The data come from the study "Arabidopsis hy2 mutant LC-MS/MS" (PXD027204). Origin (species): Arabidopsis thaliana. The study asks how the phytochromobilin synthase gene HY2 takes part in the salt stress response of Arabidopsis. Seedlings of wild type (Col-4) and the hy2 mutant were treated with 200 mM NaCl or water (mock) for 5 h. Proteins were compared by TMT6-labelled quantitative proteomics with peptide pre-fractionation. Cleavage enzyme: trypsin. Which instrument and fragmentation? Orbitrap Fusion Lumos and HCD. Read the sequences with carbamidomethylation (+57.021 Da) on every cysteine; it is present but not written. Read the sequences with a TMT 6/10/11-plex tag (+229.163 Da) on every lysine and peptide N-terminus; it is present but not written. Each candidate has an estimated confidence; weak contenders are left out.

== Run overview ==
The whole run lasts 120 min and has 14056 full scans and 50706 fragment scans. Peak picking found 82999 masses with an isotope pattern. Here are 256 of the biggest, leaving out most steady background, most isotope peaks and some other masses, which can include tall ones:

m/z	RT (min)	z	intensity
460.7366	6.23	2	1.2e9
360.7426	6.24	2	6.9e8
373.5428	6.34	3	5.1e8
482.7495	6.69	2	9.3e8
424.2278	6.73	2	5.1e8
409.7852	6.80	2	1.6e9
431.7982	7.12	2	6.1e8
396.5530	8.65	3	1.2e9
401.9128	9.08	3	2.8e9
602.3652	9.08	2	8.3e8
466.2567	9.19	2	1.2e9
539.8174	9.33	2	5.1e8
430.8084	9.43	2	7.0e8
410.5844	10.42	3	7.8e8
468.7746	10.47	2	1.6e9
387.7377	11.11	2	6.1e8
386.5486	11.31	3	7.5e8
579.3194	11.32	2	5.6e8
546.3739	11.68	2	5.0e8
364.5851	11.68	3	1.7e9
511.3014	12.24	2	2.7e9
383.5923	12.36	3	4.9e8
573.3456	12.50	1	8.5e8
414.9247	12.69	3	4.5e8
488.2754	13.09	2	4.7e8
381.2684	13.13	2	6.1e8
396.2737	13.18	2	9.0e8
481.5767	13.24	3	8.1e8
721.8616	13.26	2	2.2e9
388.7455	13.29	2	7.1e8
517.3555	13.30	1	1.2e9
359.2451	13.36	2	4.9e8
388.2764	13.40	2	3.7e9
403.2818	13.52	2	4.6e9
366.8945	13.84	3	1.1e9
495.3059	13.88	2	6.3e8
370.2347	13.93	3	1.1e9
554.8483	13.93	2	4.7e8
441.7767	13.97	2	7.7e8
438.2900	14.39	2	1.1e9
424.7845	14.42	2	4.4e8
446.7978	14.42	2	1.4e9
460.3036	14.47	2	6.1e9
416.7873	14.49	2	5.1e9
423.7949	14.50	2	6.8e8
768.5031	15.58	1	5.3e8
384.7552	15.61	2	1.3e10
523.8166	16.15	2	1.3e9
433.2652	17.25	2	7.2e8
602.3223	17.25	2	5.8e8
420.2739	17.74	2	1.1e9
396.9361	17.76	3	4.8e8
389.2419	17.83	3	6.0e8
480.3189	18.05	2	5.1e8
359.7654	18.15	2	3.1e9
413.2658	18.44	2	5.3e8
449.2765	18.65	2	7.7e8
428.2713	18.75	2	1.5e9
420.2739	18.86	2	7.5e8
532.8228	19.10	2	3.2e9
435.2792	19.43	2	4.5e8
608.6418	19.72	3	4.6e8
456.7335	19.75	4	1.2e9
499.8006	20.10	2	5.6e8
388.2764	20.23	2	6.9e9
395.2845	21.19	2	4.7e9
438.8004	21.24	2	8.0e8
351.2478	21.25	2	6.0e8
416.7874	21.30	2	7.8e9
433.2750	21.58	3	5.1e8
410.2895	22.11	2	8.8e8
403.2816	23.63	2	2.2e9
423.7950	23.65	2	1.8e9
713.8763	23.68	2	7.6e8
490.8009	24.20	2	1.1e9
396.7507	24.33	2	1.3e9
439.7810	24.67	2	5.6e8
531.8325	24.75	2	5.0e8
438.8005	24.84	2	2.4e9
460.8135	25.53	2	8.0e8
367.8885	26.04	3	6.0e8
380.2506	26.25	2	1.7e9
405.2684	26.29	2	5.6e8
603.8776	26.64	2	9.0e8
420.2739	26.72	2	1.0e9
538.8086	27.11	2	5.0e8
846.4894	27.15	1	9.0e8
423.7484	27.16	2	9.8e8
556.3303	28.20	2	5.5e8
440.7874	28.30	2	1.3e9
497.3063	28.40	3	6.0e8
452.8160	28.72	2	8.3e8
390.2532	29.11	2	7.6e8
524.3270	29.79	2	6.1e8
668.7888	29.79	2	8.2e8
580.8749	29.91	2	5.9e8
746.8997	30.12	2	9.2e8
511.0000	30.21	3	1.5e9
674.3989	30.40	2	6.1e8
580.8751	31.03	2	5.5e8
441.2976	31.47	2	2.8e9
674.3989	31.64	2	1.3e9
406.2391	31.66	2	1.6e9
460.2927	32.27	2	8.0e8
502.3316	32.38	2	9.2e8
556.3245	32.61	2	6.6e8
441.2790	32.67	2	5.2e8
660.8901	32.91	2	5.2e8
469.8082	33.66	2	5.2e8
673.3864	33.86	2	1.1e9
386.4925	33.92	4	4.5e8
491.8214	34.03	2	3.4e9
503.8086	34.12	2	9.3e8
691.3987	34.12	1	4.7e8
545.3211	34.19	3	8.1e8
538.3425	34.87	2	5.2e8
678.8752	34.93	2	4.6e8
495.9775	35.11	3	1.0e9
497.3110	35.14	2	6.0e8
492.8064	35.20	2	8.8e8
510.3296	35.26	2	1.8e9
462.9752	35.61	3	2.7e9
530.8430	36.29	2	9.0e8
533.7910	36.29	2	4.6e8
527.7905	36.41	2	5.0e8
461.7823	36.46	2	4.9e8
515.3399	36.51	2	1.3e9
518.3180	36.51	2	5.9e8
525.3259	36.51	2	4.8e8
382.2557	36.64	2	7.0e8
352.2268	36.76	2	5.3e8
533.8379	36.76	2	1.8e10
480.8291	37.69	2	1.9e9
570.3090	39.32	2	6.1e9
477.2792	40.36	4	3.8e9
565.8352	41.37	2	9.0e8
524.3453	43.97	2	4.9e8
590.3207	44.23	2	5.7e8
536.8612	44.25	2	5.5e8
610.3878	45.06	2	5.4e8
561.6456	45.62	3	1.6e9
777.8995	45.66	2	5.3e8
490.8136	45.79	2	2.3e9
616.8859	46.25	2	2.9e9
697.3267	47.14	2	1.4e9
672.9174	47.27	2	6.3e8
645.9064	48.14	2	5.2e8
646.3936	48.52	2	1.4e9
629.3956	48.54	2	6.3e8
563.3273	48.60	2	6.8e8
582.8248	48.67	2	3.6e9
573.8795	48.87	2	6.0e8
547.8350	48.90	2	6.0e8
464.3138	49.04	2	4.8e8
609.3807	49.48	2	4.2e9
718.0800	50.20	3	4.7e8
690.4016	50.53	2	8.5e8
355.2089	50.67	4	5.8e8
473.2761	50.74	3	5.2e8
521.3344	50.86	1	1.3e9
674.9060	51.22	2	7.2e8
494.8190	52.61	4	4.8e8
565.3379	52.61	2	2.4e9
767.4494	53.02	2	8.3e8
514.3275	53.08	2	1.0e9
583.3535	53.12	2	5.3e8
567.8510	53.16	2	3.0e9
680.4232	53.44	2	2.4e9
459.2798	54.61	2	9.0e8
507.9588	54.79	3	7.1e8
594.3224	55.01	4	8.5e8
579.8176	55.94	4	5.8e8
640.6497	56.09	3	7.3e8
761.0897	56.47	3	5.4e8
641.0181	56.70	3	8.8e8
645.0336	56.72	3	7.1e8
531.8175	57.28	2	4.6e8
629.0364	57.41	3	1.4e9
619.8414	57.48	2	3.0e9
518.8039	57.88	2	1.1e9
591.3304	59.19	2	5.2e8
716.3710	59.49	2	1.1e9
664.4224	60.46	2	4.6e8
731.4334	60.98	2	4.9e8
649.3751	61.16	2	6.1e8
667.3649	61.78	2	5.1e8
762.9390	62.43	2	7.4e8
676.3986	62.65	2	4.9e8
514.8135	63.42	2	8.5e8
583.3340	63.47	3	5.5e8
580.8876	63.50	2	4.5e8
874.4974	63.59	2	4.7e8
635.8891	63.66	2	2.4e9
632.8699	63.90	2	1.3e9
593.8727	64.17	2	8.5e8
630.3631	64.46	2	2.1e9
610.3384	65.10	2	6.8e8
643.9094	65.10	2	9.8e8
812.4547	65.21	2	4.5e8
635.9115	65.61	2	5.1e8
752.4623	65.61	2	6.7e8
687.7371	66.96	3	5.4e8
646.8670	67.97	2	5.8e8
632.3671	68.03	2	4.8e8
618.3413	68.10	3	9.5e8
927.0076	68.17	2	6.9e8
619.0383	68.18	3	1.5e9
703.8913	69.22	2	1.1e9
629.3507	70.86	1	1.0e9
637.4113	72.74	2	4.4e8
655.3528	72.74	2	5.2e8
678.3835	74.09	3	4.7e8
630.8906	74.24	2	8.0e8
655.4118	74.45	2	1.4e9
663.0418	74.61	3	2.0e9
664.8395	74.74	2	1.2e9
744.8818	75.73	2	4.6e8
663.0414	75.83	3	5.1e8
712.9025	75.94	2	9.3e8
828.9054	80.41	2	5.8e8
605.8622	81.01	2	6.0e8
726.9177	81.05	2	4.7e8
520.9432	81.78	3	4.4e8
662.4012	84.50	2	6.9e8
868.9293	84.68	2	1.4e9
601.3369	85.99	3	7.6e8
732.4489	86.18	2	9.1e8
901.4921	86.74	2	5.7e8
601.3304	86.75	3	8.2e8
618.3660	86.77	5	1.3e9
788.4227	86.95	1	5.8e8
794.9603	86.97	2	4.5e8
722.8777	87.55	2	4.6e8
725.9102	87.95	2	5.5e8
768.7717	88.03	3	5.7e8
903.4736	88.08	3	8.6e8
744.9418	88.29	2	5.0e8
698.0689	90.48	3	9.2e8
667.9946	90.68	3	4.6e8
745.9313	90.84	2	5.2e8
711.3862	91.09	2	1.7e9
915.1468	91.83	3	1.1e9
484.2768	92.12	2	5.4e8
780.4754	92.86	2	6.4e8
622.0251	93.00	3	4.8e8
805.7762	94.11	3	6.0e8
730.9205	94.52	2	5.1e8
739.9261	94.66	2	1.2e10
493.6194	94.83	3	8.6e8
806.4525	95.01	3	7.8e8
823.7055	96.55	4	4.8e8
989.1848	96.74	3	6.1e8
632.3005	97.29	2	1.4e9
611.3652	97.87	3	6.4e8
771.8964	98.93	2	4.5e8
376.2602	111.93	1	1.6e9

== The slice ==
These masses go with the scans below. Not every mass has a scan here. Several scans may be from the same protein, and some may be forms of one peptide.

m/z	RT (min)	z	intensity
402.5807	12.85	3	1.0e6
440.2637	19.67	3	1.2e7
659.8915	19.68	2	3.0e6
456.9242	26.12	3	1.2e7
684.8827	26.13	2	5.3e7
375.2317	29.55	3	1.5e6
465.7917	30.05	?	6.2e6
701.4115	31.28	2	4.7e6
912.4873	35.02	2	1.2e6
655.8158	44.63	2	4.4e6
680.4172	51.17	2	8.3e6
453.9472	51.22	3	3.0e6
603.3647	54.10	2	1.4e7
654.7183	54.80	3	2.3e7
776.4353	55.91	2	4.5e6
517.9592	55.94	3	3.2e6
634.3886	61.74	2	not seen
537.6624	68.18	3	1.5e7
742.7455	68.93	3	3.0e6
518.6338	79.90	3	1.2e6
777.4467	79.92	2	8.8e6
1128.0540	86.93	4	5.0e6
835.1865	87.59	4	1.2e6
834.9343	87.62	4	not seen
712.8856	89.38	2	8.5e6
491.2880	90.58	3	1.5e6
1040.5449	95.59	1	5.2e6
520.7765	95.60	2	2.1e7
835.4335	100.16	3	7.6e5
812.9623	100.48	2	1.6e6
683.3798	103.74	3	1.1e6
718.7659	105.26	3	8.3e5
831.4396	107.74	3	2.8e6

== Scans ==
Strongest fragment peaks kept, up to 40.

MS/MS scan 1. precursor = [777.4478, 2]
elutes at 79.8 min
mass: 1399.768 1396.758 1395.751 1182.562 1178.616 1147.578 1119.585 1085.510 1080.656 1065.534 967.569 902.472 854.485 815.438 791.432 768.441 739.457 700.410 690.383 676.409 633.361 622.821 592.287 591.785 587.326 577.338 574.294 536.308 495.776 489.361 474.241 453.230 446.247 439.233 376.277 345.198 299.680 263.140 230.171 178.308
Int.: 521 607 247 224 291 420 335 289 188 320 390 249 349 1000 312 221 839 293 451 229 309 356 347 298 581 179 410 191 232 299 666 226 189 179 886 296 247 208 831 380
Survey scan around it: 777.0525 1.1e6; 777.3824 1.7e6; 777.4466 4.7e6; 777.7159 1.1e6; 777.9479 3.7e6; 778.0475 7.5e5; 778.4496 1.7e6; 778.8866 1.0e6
Assignments: b5 (815.438), y1 (376.277), y4 (739.457), intact tag (230.171), b2 (474.241), b3 (587.326), y6 (967.569), y5 (854.485), b7 (1065.534), y2 (489.361), b1 (345.198), b4 (700.410), b8 (1178.616), b6 (902.472), precursor-H2O++ (768.441), a2 (446.247), y7 (1080.656)
Suggested sequence: DEIIDSYIK (0.99)
From: Multiple organellar RNA editing factor 8, chloroplastic/mitochondrial (MORF8, Q9LKA5)

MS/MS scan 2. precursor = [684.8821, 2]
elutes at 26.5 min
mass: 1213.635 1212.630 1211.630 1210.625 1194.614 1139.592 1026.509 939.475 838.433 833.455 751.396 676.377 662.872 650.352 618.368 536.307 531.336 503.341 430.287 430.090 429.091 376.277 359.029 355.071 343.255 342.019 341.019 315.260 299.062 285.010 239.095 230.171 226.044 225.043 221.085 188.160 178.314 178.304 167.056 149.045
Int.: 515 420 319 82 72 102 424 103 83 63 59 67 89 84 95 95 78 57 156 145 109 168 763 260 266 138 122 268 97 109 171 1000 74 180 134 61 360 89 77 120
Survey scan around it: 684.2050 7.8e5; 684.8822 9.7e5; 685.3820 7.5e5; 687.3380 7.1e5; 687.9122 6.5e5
Assignments: intact tag (230.171), y7 (1026.509), a1 (315.260), b1 (343.255), y1 (376.277), b2 (430.287), y6 (939.475), y2 (536.307), b4 (618.368), y3 (650.352), y5 (838.433), b3 (531.336), b6 (833.455), y4 (751.396), a3 (503.341)
Suggested sequence: ISTSTNCK (0.99)
From: Non-specific lipid-transfer protein 1 (LTP1, Q42589)

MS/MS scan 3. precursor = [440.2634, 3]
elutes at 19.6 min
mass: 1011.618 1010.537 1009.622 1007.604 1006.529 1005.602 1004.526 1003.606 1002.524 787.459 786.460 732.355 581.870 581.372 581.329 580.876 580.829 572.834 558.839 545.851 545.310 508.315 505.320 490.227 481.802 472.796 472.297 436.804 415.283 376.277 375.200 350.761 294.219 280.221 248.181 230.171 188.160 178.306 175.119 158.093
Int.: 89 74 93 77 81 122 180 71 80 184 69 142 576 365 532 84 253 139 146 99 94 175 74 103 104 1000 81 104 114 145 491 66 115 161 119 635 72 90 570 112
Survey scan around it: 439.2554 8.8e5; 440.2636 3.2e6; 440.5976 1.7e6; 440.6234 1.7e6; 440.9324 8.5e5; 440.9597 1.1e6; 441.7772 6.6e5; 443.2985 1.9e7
Assignments: b4++ (472.796), intact tag (230.171), y1 (175.119), y3 (375.200), b5++ (508.315), y6 (732.355), b6++ (572.834), b1++ (294.219), b3++ (415.283), y1-NH3 (158.093), y4 (490.227), b2++ (350.761)
Suggested sequence: KLEDAER (0.99)
From: RNA-binding motif protein 25 (RBM25, Q8VY15) (or a close relative)

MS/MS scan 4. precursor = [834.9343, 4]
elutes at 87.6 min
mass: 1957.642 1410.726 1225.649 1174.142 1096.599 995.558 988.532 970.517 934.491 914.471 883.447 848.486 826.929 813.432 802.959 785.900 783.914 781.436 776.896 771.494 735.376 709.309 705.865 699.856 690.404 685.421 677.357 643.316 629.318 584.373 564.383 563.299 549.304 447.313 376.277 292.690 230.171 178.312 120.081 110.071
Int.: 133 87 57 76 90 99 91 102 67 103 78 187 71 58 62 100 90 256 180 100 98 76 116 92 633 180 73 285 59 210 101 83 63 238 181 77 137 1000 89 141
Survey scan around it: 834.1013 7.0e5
Assignments: b4 (690.404), b10++ (643.316), y2 (447.313), y3 (584.373), y5 (848.486), y1 (376.277), b13-H2O++ (776.896), y4 (685.421), imm. H (110.071), intact tag (230.171), y11++ (705.865), b16++ (914.471), b8-H2O (970.517), b13++ (785.900), y6 (995.558), b12++ (735.376), b11++ (699.856), b8 (988.532), y13++ (783.914), y7 (1096.599), imm. F (120.081), y11 (1410.726), b9++ (563.299), y3++ (292.690), y10++ (677.357), y16++ (934.491), y8 (1225.649)
Suggested sequence: VFVDPGGSHCIATVTGVGGAETFYTHAK (0.99)
From: Vacuolar sorting protein 18 (VPS18, F4IDS7)

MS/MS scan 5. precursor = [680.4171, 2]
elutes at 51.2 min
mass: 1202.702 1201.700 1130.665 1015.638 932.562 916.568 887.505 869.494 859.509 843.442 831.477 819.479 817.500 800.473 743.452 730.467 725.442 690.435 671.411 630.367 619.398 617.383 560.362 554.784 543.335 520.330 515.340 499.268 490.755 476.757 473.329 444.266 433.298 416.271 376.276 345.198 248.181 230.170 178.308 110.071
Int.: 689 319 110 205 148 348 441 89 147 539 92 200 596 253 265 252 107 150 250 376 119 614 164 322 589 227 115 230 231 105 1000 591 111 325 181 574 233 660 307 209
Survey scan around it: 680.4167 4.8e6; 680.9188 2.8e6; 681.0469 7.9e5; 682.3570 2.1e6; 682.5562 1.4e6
Assignments: y2 (473.329), intact tag (230.170), y4 (617.383), y6 (817.500), b2 (444.266), b3 (543.335), b1 (345.198), b7 (887.505), b4 (630.367), y7 (916.568), a2 (416.271), b5 (743.452), b6 (800.473), y5 (730.467), precursor-H2O++ (671.411), y8 (1015.638), y1 (376.276), y3 (560.362), a7 (859.509), a3 (515.340), b5-H2O (725.442), b7-H2O (869.494)
Suggested sequence: DVVSLGSPK (0.99)
From: Chlorophyll a-b binding protein 3, chloroplastic (LHCB3, Q9S7M0)

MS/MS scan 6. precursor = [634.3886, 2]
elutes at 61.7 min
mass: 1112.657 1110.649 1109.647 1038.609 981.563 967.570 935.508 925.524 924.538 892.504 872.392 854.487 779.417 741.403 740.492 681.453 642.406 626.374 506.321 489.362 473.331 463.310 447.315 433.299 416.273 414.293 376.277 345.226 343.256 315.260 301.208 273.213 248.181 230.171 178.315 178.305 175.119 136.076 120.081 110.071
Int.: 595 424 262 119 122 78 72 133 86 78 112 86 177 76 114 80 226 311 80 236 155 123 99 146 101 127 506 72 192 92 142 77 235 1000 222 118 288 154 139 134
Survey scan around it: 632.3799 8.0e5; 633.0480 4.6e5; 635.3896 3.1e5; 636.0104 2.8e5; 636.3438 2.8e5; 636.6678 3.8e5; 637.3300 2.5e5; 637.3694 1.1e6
Assignments: intact tag (230.171), y1 (376.277), y3 (626.374), b4 (642.406), imm. Y (136.076), b1 (301.208), b2 (414.293), y2 (463.310), y5 (854.487), b6 (892.504), y6 (967.570), a1 (273.213), y4 (741.403)
Suggested sequence: ALLDYSK (0.99)
From: Vacuolar sorting protein 18 (VPS18, F4IDS7)

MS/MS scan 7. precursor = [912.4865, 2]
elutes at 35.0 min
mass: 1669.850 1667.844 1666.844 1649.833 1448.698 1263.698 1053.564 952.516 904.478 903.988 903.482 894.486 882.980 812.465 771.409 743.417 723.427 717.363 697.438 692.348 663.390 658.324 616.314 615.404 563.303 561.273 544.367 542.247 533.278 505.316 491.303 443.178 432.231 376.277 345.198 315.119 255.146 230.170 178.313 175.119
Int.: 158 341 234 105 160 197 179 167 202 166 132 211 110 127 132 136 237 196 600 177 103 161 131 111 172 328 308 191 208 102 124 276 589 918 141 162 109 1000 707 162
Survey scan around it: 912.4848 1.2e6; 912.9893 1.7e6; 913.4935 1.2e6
Assignments: intact tag (230.170), y1 (376.277), b2 (432.231), b3 (561.273), a3 (533.278), y10 (1263.698), y8 (1053.564), y7 (952.516), precursor-H2O++ 13C (903.988), b4 (658.324), b12 (1448.698), a5 (743.417), precursor-H2O++ (903.482), b5 (771.409), y2 (491.303), y4 (663.390)
Suggested sequence: SDEPITSTTTADK (0.99)
From: Vacuolar sorting protein 18 (VPS18, F4IDS7)
Further peaks fit a co-eluting peptide: AAEDTPPATASSDSSSTTAAAAPAK (3+, m/z 912.13): y3 (544.367), y4 (615.404), b4 (616.314), b5 (717.363)

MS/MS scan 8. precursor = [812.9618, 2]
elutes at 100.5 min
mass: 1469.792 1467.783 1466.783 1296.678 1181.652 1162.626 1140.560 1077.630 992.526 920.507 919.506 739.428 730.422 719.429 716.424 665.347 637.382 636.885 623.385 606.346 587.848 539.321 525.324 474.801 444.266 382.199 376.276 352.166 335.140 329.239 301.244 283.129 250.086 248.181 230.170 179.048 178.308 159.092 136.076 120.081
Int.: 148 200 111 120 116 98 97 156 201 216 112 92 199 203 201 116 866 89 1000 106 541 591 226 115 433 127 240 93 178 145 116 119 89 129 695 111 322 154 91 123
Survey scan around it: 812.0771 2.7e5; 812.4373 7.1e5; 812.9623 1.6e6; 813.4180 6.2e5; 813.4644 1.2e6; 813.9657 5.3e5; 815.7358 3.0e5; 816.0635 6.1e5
Assignments: b7++ (637.382), intact tag (230.170), b5++ (539.321), b6++ (587.848), b2 (444.266), b8++ (730.422), b5 (1077.630), imm. W (159.092), b1 (329.239), imm. F (120.081), y8 (1296.678), a1 (301.244), y7 (1181.652), b4++ (474.801), y2 (352.166)
Suggested sequence: VDFKEPVWF (0.99)
From: Chlorophyll a-b binding protein 3, chloroplastic (LHCB3, Q9S7M0)

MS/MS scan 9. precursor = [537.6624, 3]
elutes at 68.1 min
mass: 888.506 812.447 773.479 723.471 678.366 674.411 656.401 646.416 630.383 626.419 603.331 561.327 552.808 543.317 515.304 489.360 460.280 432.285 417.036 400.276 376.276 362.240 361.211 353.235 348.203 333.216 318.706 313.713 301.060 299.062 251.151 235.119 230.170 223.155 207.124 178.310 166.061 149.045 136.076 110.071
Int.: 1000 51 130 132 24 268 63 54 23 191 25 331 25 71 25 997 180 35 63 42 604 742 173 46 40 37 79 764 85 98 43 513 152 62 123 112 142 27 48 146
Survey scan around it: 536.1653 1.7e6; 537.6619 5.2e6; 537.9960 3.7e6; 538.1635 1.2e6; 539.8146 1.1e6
Assignments: b6 (888.506), y2 (489.360), y3++ (313.713), y4++ (362.240), y1 (376.276), int. PH (235.119), b3 (561.327), b4 (674.411), y3 (626.419), b2 (460.280), b1 (361.211), intact tag (230.170), imm. H (110.071), y4 (723.471), b5 (773.479), int. PH-CO (207.124), b3-H2O (543.317), b4-H2O (656.401), int. HI-CO (223.155), a4 (646.416), int. HI (251.151), int. PHI (348.203), a1 (333.216), a2 (432.285), b8-H2O++ (552.808)
Suggested sequence: MVTIVDPHIK (0.99)
From: Probable glucan 1,3-alpha-glucosidase (PSL5, Q9FN05)

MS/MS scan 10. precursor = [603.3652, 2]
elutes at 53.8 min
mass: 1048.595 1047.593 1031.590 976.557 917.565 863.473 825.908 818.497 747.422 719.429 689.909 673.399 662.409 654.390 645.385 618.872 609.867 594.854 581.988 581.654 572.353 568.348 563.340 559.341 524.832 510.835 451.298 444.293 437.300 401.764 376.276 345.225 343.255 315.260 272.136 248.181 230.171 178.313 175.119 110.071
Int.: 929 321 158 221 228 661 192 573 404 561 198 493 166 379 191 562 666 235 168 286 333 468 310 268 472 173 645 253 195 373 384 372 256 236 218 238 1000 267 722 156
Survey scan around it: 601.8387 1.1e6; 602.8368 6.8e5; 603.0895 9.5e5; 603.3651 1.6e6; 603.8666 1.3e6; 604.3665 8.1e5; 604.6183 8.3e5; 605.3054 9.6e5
Assignments: intact tag (230.171), y1 (175.119), y8 (863.473), b6 (818.497), b5 (719.429), b3 (563.340), b1 (343.255), a1 (315.260), precursor-NH3++ (594.854), b7 (917.565), y2-NH3 (272.136), b4 (662.409)
Suggested sequence: LGYVGVVNR (0.99)
From: Dynamin-related protein 3A (DRP3A, Q8S944) (or a close relative)

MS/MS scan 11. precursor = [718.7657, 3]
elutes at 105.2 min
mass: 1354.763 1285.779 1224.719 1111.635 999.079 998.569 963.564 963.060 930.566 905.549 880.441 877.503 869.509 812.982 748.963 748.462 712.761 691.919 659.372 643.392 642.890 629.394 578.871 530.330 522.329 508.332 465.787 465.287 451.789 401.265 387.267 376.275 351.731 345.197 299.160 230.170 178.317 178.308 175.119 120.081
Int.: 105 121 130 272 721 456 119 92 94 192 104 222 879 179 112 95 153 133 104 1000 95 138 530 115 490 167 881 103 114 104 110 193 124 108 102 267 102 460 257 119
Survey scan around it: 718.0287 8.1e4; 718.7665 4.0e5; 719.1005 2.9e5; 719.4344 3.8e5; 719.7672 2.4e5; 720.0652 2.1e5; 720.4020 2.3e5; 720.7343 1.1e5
Assignments: b7++ (643.392), b4++ (465.787), y7 (869.509), b6++ (578.871), b5++ (522.329), y9 (1111.635), intact tag (230.170), y1 (175.119), b11++ (877.503), y13++ (905.549), b10++ (812.982), precursor-H2O+++ (712.761), b8++ (691.919), y10 (1224.719), b2++ (351.731), b7 (1285.779), y4 (530.330), b9++ 13C (748.963), b1 (345.197), b3++ (401.265), y5 (659.372), b9++ (748.462), b4 (930.566)
Suggested sequence: DKVEILEPLEEILR (0.99)
From: Probable methyltransferase PMT28 (At1g19430, Q9LN50)

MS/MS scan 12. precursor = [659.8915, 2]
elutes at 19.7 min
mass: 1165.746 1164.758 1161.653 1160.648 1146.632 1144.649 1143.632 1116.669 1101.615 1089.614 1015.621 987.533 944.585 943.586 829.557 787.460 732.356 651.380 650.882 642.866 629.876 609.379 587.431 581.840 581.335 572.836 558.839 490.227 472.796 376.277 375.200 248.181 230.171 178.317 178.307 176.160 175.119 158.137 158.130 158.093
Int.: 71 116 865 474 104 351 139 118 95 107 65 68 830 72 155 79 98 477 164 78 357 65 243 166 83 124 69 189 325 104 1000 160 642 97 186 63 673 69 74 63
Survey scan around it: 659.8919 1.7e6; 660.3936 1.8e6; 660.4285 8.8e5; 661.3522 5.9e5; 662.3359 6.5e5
Same neutral mass as scan 3, at another charge and at about the same time. Recurring here: that scan's b4++, b6++, y1, y3, y4 and y6.
Assignments: y3 (375.200), b4 (944.585), y1 (175.119), intact tag (230.171), precursor-NH3++ (651.380), b4++ (472.796), b1 (587.431), y4 (490.227), precursor-H2O++ (650.882), b3 (829.557), b6++ (572.836), y6 (732.356), b5 (1015.621), y1-NH3 (158.093)
Suggested sequence: KLEDAER (0.98)
From: RNA-binding motif protein 25 (RBM25, Q8VY15) (or a close relative)

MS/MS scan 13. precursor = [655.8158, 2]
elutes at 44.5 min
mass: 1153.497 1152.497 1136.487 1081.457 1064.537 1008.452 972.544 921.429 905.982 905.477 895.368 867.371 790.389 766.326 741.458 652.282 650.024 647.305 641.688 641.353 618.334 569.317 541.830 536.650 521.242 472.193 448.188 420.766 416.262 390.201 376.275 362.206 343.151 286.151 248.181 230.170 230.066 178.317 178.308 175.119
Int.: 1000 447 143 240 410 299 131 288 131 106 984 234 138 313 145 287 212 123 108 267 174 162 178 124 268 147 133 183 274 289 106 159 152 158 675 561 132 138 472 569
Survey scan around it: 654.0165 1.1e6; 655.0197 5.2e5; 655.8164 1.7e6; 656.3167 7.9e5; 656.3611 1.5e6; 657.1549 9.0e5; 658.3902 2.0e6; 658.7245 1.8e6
Assignments: b5 (895.368), y1 (175.119), intact tag (230.170), b4 (766.326), b6 (1008.452), b1 (390.201), y7 (921.429), b3 (652.282), y3 (416.262), b2 (521.242), a5 (867.371), a1 (362.206), y2-NH3 (286.151), y6 (790.389), precursor-NH3++ (647.305)
Suggested sequence: CMMNELQR (0.99)
From: Dynamin-related protein 3A (DRP3A, Q8S944)

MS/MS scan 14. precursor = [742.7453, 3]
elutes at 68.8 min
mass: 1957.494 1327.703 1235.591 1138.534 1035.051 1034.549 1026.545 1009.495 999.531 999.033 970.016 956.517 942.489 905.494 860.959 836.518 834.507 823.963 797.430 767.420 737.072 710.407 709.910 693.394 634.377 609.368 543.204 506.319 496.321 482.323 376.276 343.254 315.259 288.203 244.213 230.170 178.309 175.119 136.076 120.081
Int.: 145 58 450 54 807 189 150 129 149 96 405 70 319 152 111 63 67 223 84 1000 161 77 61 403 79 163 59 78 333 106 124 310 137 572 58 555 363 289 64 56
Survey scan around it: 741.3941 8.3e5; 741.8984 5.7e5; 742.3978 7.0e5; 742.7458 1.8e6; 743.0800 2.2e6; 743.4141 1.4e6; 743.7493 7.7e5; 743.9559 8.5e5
Assignments: b9++ (767.420), y2 (288.203), intact tag (230.170), y10 (1235.591), b12++ (970.016), y5 (693.394), b4++ (496.321), y13++ (942.489), b1 (343.254), y1 (175.119), b10++ (823.963), b6++ (609.368), precursor-NH3+++ (737.072), b11++ (905.494), a1 (315.259), y8 (1009.495), y12++ (860.959), b3 (634.377), b2 (506.319), b8++ 13C (710.407), imm. Y (136.076), b8++ (709.910), int. PESND (543.204), y9 (1138.534)
Suggested sequence: IYQKPESNDIYELR (0.99)
From: Probable methyltransferase PMT28 (At1g19430, Q9LN50)

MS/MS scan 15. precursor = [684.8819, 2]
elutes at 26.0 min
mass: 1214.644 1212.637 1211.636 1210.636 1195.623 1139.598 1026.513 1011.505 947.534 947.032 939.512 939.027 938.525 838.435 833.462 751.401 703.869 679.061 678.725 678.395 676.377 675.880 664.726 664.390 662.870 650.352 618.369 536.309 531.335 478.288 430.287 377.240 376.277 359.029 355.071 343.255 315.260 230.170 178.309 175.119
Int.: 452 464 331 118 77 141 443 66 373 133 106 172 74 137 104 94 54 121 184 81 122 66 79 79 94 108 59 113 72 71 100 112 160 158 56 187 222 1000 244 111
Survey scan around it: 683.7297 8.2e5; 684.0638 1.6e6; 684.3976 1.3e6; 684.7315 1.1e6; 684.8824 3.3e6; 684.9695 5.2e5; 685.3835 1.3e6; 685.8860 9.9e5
The same precursor as scan 2. Recurring here: scan 2's b4, b6, y1, y2, y3, y4, y5 and y7.
Assignments: intact tag (230.170), y7 (1026.513), a1 (315.260), b1 (343.255), y1 (376.277), y5 (838.435), precursor-NH3++ (676.377), y2 (536.309), y3 (650.352), b6 (833.462), b2 (430.287), y4 (751.401), b3 (531.335), precursor-H2O++ (675.880), b4 (618.369)
Suggested sequence: ISTSTNCK (0.99)
From: Non-specific lipid-transfer protein 1 (LTP1, Q42589)

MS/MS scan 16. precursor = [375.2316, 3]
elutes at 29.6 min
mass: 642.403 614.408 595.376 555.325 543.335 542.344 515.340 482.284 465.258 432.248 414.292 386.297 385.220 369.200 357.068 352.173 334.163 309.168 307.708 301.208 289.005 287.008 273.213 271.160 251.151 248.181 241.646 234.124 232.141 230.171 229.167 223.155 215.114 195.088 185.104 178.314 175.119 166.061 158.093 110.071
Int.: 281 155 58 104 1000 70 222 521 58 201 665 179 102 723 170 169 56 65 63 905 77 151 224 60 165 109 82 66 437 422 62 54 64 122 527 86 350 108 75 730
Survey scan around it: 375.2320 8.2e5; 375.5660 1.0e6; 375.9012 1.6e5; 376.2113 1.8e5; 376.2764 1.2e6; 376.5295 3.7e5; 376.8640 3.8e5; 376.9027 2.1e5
Assignments: b3 (543.335), b1 (301.208), imm. H (110.071), y3 (369.200), b2 (414.292), y3++ (185.104), y4 (482.284), y2 (232.141), intact tag (230.171), y1 (175.119), b4 (642.403), a1 (273.213), a3 (515.340), a2 (386.297), y3-NH3 (352.173), int. IH (251.151), a4 (614.408), int. HG (195.088), y4++ (241.646), y1-NH3 (158.093), y2-NH3 (215.114), y4-NH3 (465.258), int. IH-CO (223.155)
Suggested sequence: ALEVIHGR (0.99)
From: Chlorophyll a-b binding protein 3, chloroplastic (LHCB3, Q9S7M0)

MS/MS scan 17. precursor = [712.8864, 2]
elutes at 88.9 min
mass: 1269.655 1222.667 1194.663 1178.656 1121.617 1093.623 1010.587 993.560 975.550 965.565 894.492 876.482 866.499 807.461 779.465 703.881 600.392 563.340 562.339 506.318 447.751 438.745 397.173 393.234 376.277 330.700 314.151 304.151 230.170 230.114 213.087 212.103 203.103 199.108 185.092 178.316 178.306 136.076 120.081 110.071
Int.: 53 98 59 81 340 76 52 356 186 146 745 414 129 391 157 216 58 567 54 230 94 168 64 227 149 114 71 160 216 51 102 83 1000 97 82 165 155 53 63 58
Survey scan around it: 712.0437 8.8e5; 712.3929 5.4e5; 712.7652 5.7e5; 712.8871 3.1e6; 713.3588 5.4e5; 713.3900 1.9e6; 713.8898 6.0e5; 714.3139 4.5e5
Assignments: y2 (203.103), b6 (894.492), b3 (563.340), b6-H2O (876.482), b5 (807.461), b7 (993.560), b8 (1121.617), b2 (506.318), b1 (393.234), precursor-H2O++ (703.881), intact tag (230.170), b7-H2O (975.550), y3 (304.151), a5 (779.465), a7 (965.565), a6 (866.499), b9 (1222.667), int. TP (199.108), int. QT-H2O (212.103), y2-H2O (185.092), a8 (1093.623), imm. F (120.081), imm. Y (136.076), int. QT (230.114)
Suggested sequence: YLGPFSVQTPS (0.99)
From: Chlorophyll a-b binding protein 3, chloroplastic (LHCB3, Q9S7M0)

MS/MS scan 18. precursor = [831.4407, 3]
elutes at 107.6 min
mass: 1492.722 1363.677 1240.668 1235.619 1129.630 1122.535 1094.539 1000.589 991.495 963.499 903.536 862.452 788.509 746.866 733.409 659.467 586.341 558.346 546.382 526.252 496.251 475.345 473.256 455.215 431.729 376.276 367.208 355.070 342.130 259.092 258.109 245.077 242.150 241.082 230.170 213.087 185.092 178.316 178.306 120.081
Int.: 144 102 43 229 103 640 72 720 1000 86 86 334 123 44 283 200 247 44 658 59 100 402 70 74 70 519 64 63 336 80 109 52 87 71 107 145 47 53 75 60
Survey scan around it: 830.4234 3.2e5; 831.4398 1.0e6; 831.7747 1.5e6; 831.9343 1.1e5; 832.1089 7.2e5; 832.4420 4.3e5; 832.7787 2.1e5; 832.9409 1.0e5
Assignments: b6 (991.495), y7 (1000.589), y3 (546.382), b7 (1122.535), y1 (376.276), y2 (475.345), int. EPD (342.130), b5 (862.452), b4 (733.409), b3 (586.341), b8 (1235.619), y4 (659.467), int. PD (213.087), b10 (1492.722), y5 (788.509), int. QE (258.109), intact tag (230.170), y8 (1129.630), b9 (1363.677), int. LQ (242.150), a6 (963.499), y6 (903.536), int. EE (259.092), int. PDEI (455.215), a7 (1094.539), int. EE-H2O (241.082), b2 (473.256), imm. F (120.081), int. PDEIA (526.252), int. DE (245.077), int. PD-CO (185.092), a3 (558.346), y9-NH3 (1240.668)
Suggested sequence: ENLFEEMLQEPDEIAVK (0.99)
From: Dynamin-related protein 3A (DRP3A, Q8S944)

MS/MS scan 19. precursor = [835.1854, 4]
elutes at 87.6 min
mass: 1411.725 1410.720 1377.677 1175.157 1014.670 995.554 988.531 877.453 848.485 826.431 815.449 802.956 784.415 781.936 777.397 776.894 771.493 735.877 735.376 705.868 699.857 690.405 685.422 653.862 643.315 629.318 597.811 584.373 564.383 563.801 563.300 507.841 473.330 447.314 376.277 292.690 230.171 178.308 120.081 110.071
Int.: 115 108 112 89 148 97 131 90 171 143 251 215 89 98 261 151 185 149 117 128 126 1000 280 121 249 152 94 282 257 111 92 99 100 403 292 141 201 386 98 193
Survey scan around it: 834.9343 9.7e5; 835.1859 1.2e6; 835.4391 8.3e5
Assignments: b4 (690.405), y2 (447.314), y1 (376.277), y3 (584.373), y4 (685.422), b13-H2O++ 13C (777.397), b10++ (643.315), intact tag (230.171), imm. H (110.071), y5 (848.485), b13-H2O++ (776.894), b12++ 13C (735.877), b14-H2O++ (826.431), y3++ (292.690), b8 (988.531), y11++ (705.868), b11++ (699.857), b12++ (735.376), y11 13C (1411.725), b9++ 13C (563.801), y11 (1410.720), imm. F (120.081), y6 (995.554), b9++ (563.300)
Suggested sequence: VFVDPGGSHCIATVTGVGGAETFYTHAK as its M+1 isotope (0.90)
From: Vacuolar sorting protein 18 (VPS18, F4IDS7)

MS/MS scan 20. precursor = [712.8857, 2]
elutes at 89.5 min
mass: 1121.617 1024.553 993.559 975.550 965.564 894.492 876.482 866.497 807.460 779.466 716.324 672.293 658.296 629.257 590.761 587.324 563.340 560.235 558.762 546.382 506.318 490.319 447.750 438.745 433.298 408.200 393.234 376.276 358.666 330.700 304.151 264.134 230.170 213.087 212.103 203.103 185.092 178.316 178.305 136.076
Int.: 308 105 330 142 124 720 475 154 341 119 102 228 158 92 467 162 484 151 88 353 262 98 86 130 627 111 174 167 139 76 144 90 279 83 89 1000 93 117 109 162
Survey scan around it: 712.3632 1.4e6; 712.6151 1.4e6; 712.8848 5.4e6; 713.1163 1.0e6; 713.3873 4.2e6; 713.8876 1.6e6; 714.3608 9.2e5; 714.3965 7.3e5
Same precursor as scan 17. Recurring here: scan 17's b2, b3, b5, b6, b7, b8, y2 and y3.
Assignments: y2 (203.103), b6 (894.492), b3 (563.340), b6-H2O (876.482), b5 (807.460), b7 (993.559), b8 (1121.617), intact tag (230.170), b2 (506.318), b1 (393.234), imm. Y (136.076), a6 (866.497), y3 (304.151), b7-H2O (975.550), a7 (965.564), a5 (779.466), y2-H2O (185.092)
Suggested sequence: YLGPFSVQTPS (0.99)
From: Chlorophyll a-b binding protein 3, chloroplastic (LHCB3, Q9S7M0)

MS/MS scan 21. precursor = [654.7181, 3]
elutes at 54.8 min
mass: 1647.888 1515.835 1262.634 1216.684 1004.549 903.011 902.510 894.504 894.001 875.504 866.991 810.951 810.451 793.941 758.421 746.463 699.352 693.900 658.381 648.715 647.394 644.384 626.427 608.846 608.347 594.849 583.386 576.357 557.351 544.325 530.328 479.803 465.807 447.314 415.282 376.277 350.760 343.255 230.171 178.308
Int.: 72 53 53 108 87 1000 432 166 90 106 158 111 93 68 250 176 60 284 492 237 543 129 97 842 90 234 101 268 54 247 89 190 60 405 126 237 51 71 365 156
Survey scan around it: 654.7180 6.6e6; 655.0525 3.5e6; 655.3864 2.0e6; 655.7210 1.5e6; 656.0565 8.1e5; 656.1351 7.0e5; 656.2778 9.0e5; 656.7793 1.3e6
Assignments: b6++ (608.846), y4 (647.394), b7++ (658.381), y2 (447.314), intact tag (230.171), b8++ (693.900), y3 (576.357), b9++ (758.421), b5++ (544.325), precursor-H2O+++ (648.715), y1 (376.277), b4++ (479.803), y5 (746.463), b3++ (415.282), y10++ 13C (810.951), b6 (1216.684), y6 (875.504), y10++ (810.451), y7 (1004.549), b1 (343.255), b10++ (793.941), y9 (1262.634), b9 (1515.835), b2++ (350.760)
Suggested sequence: LKEEEEVAEAK (0.99)
From: RNA-binding motif protein 25 (RBM25, Q8VY15)

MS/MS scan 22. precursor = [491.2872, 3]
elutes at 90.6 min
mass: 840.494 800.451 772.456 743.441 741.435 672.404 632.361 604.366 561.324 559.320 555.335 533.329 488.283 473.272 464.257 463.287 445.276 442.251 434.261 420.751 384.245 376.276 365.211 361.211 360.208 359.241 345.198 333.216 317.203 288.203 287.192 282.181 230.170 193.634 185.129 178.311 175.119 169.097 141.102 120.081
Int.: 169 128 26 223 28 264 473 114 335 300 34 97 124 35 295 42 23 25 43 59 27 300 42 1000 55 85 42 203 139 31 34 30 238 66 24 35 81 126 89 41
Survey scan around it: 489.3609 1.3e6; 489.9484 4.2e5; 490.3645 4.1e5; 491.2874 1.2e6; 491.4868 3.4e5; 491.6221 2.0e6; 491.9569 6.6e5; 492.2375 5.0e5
Assignments: b4 (632.361), b3 (561.324), y5 (559.320), y6 (672.404), intact tag (230.170), y7 (743.441), y8 (840.494), b1 (317.203), b6 (800.451), int. AP (169.097), y4 (488.283), a4 (604.366), a3 (533.329), int. AP-CO (141.102), y3 (359.241), y1 (175.119), y8++ (420.751), imm. F (120.081), y2 (288.203), int. PAL (282.181), a6 (772.456), int. AL (185.129)
Suggested sequence: SPFAPALAEALR (0.99)
From: SUPPRESSOR-OF-WHITE-APRICOT/SURP RNA-binding domain containing protein 1 (SWAP1, O49570)

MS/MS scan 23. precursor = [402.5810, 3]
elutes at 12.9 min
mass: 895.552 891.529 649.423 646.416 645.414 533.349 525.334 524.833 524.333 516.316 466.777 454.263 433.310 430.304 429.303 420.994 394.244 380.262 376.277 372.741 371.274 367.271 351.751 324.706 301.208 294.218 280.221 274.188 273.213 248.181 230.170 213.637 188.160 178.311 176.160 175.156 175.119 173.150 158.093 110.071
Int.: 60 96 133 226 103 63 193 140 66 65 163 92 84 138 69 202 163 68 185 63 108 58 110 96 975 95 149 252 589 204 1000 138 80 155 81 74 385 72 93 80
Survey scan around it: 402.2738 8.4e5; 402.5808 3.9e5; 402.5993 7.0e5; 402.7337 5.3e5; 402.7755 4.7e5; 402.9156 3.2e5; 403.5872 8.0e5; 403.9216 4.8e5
Assignments: no assignments
Suggested sequence: none found

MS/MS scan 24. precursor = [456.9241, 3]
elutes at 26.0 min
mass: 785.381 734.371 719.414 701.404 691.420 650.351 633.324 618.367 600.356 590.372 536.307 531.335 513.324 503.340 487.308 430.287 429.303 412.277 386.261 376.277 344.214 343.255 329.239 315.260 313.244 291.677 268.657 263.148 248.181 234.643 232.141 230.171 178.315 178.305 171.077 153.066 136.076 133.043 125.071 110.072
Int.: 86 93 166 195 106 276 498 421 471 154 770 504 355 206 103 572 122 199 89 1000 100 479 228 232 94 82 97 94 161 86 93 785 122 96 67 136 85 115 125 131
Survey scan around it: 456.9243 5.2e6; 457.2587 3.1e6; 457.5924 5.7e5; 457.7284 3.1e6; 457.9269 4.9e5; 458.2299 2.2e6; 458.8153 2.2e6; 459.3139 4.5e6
The same neutral mass as scan 2, at another charge and at about the same time. Recurring here: scan 2's b1, b2, b3, b4, y1, y2 and y3.
Assignments: y1 (376.277), intact tag (230.171), y2 (536.307), b2 (430.287), b3 (531.335), y3-NH3 (633.324), b1 (343.255), b4-H2O (600.356), b4 (618.367), b3-H2O (513.324), y3 (650.351), a1 (315.260), a3 (503.340), b2-H2O (412.277), b5-H2O (701.404), b5 (719.414), a4 (590.372), imm. C(cam) (133.043), a5 (691.420), y2++ (268.657), y4-NH3 (734.371)
Suggested sequence: ISTSTNCK (0.99)
From: Non-specific lipid-transfer protein 1 (LTP1, Q42589)

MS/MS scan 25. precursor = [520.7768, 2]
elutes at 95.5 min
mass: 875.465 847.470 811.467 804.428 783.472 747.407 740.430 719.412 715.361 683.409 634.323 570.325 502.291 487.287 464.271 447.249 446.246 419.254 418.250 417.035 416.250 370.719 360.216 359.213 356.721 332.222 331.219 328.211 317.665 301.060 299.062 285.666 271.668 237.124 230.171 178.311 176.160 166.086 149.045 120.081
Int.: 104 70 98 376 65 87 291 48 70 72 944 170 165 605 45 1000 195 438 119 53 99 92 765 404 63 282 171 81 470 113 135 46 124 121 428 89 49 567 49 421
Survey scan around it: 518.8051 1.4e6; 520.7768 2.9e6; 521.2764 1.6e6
Assignments: b3 (634.323), b2 (487.287), y1 (166.086), intact tag (230.171), imm. F (120.081), b5 (804.428), b5-CH4SO (740.430), b3-CH4SO (570.325), y2 (237.124), b6 (875.465), b1 (416.250), b6-CH4SO (811.467), b4 (747.407), b4-CH4SO (683.409), a6 (847.470), a4 (719.412)
Suggested sequence: WAM[+15.9949]LGAF (0.99)
From: Chlorophyll a-b binding protein 3, chloroplastic (LHCB3, Q9S7M0)

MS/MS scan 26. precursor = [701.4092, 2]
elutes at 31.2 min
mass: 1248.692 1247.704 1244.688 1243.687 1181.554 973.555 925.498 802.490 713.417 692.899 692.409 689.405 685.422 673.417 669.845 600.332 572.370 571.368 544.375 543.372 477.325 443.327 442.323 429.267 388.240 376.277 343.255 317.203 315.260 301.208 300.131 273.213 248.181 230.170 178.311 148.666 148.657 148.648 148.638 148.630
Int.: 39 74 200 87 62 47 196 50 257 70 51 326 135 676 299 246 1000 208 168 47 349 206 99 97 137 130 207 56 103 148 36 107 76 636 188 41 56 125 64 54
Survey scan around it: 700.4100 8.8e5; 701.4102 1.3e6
Assignments: intact tag (230.170), y2 (477.325), y4 (689.405), b5 (713.417), b4 (600.332), b7 (925.498), b1 (301.208), a5 (685.422), y1 (376.277), a1 (273.213), b2 (429.267), precursor-NH3++ (692.899), precursor-H2O++ (692.409), y5 (802.490), y7 (973.555), int. QGN (300.131)
Suggested sequence: AQGNLPDTK (0.99)
From: Probable methyltransferase PMT5 (At2g03480, Q3EC77)

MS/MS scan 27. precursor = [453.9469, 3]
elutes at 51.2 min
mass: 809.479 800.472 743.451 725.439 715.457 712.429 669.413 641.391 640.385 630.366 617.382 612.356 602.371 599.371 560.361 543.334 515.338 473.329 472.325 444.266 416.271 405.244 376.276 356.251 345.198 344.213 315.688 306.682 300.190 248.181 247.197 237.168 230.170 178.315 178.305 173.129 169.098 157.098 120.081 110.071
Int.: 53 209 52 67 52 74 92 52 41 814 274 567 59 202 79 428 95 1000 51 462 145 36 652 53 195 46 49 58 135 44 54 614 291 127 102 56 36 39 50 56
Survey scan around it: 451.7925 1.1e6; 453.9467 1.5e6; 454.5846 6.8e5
The same neutral mass as scan 5, at another charge and at about the same time. The peaks in common include scan 5's b3, b4, b5, b6, y1, y2, y3 and y4.
Assignments: y2 (473.329), b4 (630.366), y1 (376.276), y2++ (237.168), b4-H2O (612.356), b2 (444.266), b3 (543.334), intact tag (230.170), y4 (617.382), b6 (800.472), y4-H2O (599.371), b1 (345.198), a2 (416.271), y4-H2O++ (300.190), a3 (515.338), y3 (560.361), b5-H2O (725.439), a4 (602.371), a5 (715.457), b5 (743.451)
Suggested sequence: DVVSLGSPK (0.99)
From: Chlorophyll a-b binding protein 3, chloroplastic (LHCB3, Q9S7M0)

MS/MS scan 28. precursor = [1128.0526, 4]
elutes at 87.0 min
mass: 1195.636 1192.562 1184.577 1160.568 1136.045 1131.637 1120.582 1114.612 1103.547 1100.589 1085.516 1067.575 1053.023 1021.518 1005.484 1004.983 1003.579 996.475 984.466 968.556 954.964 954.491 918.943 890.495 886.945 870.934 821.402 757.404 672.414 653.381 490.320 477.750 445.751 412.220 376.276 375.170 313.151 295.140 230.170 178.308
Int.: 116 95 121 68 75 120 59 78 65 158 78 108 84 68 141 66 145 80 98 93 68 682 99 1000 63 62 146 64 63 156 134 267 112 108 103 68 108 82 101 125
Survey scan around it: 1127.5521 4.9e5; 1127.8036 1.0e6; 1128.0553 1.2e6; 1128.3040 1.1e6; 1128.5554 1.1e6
Assignments: no assignments
Suggested sequence: no confident match

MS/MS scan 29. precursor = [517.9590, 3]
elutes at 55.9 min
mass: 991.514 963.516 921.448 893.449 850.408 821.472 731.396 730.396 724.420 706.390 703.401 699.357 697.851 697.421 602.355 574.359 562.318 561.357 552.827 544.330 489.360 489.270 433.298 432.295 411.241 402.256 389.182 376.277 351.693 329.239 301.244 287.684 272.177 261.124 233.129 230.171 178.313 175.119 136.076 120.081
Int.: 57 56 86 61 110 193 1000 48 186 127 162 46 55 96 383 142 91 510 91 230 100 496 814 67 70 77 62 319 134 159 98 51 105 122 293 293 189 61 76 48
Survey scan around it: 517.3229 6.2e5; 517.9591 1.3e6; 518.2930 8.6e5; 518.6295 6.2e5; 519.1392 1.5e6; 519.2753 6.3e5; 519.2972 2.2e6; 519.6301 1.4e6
Assignments: b4 (731.396), y2 (433.298), y3 (561.357), b2 (489.270), b3 (602.355), y1 (376.277), int. PY-CO (233.129), intact tag (230.171), y3-NH3 (544.330), y5 (821.472), y4 (724.420), a4 (703.401), b1 (329.239), a3 (574.359), int. PY (261.124), a1 (301.244), imm. Y (136.076), y5++ (411.241), int. PYQ (389.182), b6 (991.514), a6 (963.516)
Suggested sequence: VCIEPYQGK (0.99)
From: Vacuolar protein sorting-associated protein 26B (VPS26B, Q9T091)

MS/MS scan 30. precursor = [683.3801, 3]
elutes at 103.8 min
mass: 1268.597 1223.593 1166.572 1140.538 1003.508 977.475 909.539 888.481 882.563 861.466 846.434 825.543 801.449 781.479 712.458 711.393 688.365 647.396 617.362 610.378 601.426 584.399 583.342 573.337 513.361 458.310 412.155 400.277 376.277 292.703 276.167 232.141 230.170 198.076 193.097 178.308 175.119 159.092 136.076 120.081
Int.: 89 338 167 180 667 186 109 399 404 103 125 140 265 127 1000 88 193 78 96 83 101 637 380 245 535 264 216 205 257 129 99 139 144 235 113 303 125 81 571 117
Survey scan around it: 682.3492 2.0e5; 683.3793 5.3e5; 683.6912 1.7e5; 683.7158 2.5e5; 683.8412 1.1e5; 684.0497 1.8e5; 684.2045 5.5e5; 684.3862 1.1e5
Assignments: no assignments
Suggested sequence: unidentified

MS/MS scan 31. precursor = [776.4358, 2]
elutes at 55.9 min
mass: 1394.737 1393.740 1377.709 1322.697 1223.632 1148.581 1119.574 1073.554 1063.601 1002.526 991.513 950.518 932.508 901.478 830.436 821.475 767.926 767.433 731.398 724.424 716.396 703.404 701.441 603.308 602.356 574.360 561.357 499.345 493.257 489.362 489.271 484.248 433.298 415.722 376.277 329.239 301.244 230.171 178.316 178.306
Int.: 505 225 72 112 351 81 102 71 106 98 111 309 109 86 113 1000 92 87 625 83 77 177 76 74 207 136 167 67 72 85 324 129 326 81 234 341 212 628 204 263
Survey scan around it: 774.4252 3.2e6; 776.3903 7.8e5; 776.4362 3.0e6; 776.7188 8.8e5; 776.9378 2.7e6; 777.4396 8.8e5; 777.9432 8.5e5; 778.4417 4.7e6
Same neutral mass as scan 29, at another charge and at about the same time. The peaks in common include that scan's b3, b4, b6, y1, y2, y3, y4 and y5.
Assignments: y5 (821.475), intact tag (230.171), b4 (731.398), y8 (1223.632), b1 (329.239), y2 (433.298), b2 (489.271), y6 (950.518), y1 (376.277), a1 (301.244), b3 (602.356), a4 (703.404), y3 (561.357), a3 (574.360), b6 (991.513), y6-H2O (932.508), y7 (1063.601), b7 (1119.574), precursor-NH3++ (767.926), precursor-H2O++ (767.433), y4 (724.424)
Suggested sequence: VCIEPYQGK (0.99)
From: Vacuolar protein sorting-associated protein 26B (VPS26B, Q9T091)

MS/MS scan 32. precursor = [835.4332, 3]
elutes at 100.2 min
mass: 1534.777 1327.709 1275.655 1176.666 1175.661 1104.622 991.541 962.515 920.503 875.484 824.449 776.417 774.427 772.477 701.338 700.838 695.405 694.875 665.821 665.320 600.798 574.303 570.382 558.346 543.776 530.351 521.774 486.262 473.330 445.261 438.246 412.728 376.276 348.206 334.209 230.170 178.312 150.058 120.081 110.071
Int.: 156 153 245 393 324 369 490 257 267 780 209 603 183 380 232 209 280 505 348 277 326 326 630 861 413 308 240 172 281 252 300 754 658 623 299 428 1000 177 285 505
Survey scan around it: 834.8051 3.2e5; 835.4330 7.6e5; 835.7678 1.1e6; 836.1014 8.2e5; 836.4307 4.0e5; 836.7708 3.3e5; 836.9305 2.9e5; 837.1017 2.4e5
Assignments: b3 (558.346), b5++ (412.728), b4++ (348.206), imm. H (110.071), y9 (991.541), intact tag (230.170), b7++ (543.776), y11 13C (1176.666), y10 (1104.622), b9++ 13C (665.821), b8++ (600.798), y11 (1175.661), a3 (530.351), imm. F (120.081), b4 (695.405), b9++ (665.320), y8 (920.503), b2 (445.261), b10++ 13C (701.338), b10++ (700.838), b5 (824.449), y1 (150.058), b6++ (486.262)
Suggested sequence: TNLHEFDNEALAFRPILGSM (0.99)
From: SUPPRESSOR-OF-WHITE-APRICOT/SURP RNA-binding domain containing protein 1 (SWAP1, O49570)

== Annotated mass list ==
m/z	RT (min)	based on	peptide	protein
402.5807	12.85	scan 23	unknown	-
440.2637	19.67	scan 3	KLEDAER	RBM25 (or a close relative)
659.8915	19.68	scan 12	KLEDAER	RBM25 (or a close relative)
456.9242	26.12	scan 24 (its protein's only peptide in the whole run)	ISTSTNCK	LTP1 (rests on one peptide)
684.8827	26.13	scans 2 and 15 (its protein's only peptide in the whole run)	ISTSTNCK	LTP1 (rests on one peptide)
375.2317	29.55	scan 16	ALEVIHGR	LHCB3
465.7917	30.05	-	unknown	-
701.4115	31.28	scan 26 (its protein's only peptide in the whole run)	AQGNLPDTK	At2g03480 (rests on one peptide)
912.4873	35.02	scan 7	SDEPITSTTTADK	VPS18
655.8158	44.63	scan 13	CMMNELQR	DRP3A
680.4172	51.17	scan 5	DVVSLGSPK	LHCB3
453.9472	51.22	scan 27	DVVSLGSPK	LHCB3
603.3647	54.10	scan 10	LGYVGVVNR	DRP3A (or a close relative)
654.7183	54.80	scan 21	LKEEEEVAEAK	RBM25
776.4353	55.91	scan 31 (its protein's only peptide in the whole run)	VCIEPYQGK	VPS26B (rests on one peptide)
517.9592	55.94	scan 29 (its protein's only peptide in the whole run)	VCIEPYQGK	VPS26B (rests on one peptide)
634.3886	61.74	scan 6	ALLDYSK	VPS18
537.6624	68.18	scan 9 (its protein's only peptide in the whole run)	MVTIVDPHIK	PSL5 (rests on one peptide)
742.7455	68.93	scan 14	IYQKPESNDIYELR	At1g19430
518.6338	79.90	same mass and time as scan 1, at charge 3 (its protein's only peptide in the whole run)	DEIIDSYIK	MORF8 (rests on one peptide)
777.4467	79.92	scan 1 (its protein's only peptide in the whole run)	DEIIDSYIK	MORF8 (rests on one peptide)
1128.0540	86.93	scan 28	unknown	-
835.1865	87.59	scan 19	VFVDPGGSHCIATVTGVGGAETFYTHAK as its M+1 isotope	VPS18
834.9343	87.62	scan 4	VFVDPGGSHCIATVTGVGGAETFYTHAK	VPS18
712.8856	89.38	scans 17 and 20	YLGPFSVQTPS	LHCB3
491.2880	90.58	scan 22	SPFAPALAEALR	SWAP1
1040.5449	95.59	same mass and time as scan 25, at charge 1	WAM[+15.9949]LGAF	LHCB3
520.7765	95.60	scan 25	WAM[+15.9949]LGAF	LHCB3
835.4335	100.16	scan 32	TNLHEFDNEALAFRPILGSM	SWAP1
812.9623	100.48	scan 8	VDFKEPVWF	LHCB3
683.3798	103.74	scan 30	unknown	-
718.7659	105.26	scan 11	DKVEILEPLEEILR	At1g19430
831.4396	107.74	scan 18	ENLFEEMLQEPDEIAVK	DRP3A

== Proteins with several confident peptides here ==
- Scans 3, 12 and 21: 2 peptides of RNA-binding motif protein 25 (RBM25, Q8VY15). These scans cover residues 469-475 and 554-564 of its 899 residues. 1 of the peptides could also come from a close relative.
- Scans 4, 6, 7 and 19: 3 peptides of Vacuolar sorting protein 18 (VPS18, F4IDS7). These scans cover residues 71-98, 274-280 and 918-930 of its 988 residues.
- Scans 5, 8, 16, 17, 20, 25 and 27: 5 peptides of Chlorophyll a-b binding protein 3, chloroplastic (LHCB3, Q9S7M0). These scans cover residues 31-39, 55-65, 94-108 and 122-130 of its 265 residues.
- Scans 10, 13 and 18: 3 peptides of Dynamin-related protein 3A (DRP3A, Q8S944). These scans cover residues 265-273, 477-484 and 719-735 of its 808 residues. 1 of the peptides could also come from a close relative.
- Scans 11 and 14: 2 peptides of Probable methyltransferase PMT28 (At1g19430, Q9LN50). These scans cover residues 482-495 and 684-697 of its 724 residues.
- Scans 22 and 32: 2 peptides of SUPPRESSOR-OF-WHITE-APRICOT/SURP RNA-binding domain containing protein 1 (SWAP1, O49570). These scans cover residues 300-311 and 342-361 of its 650 residues.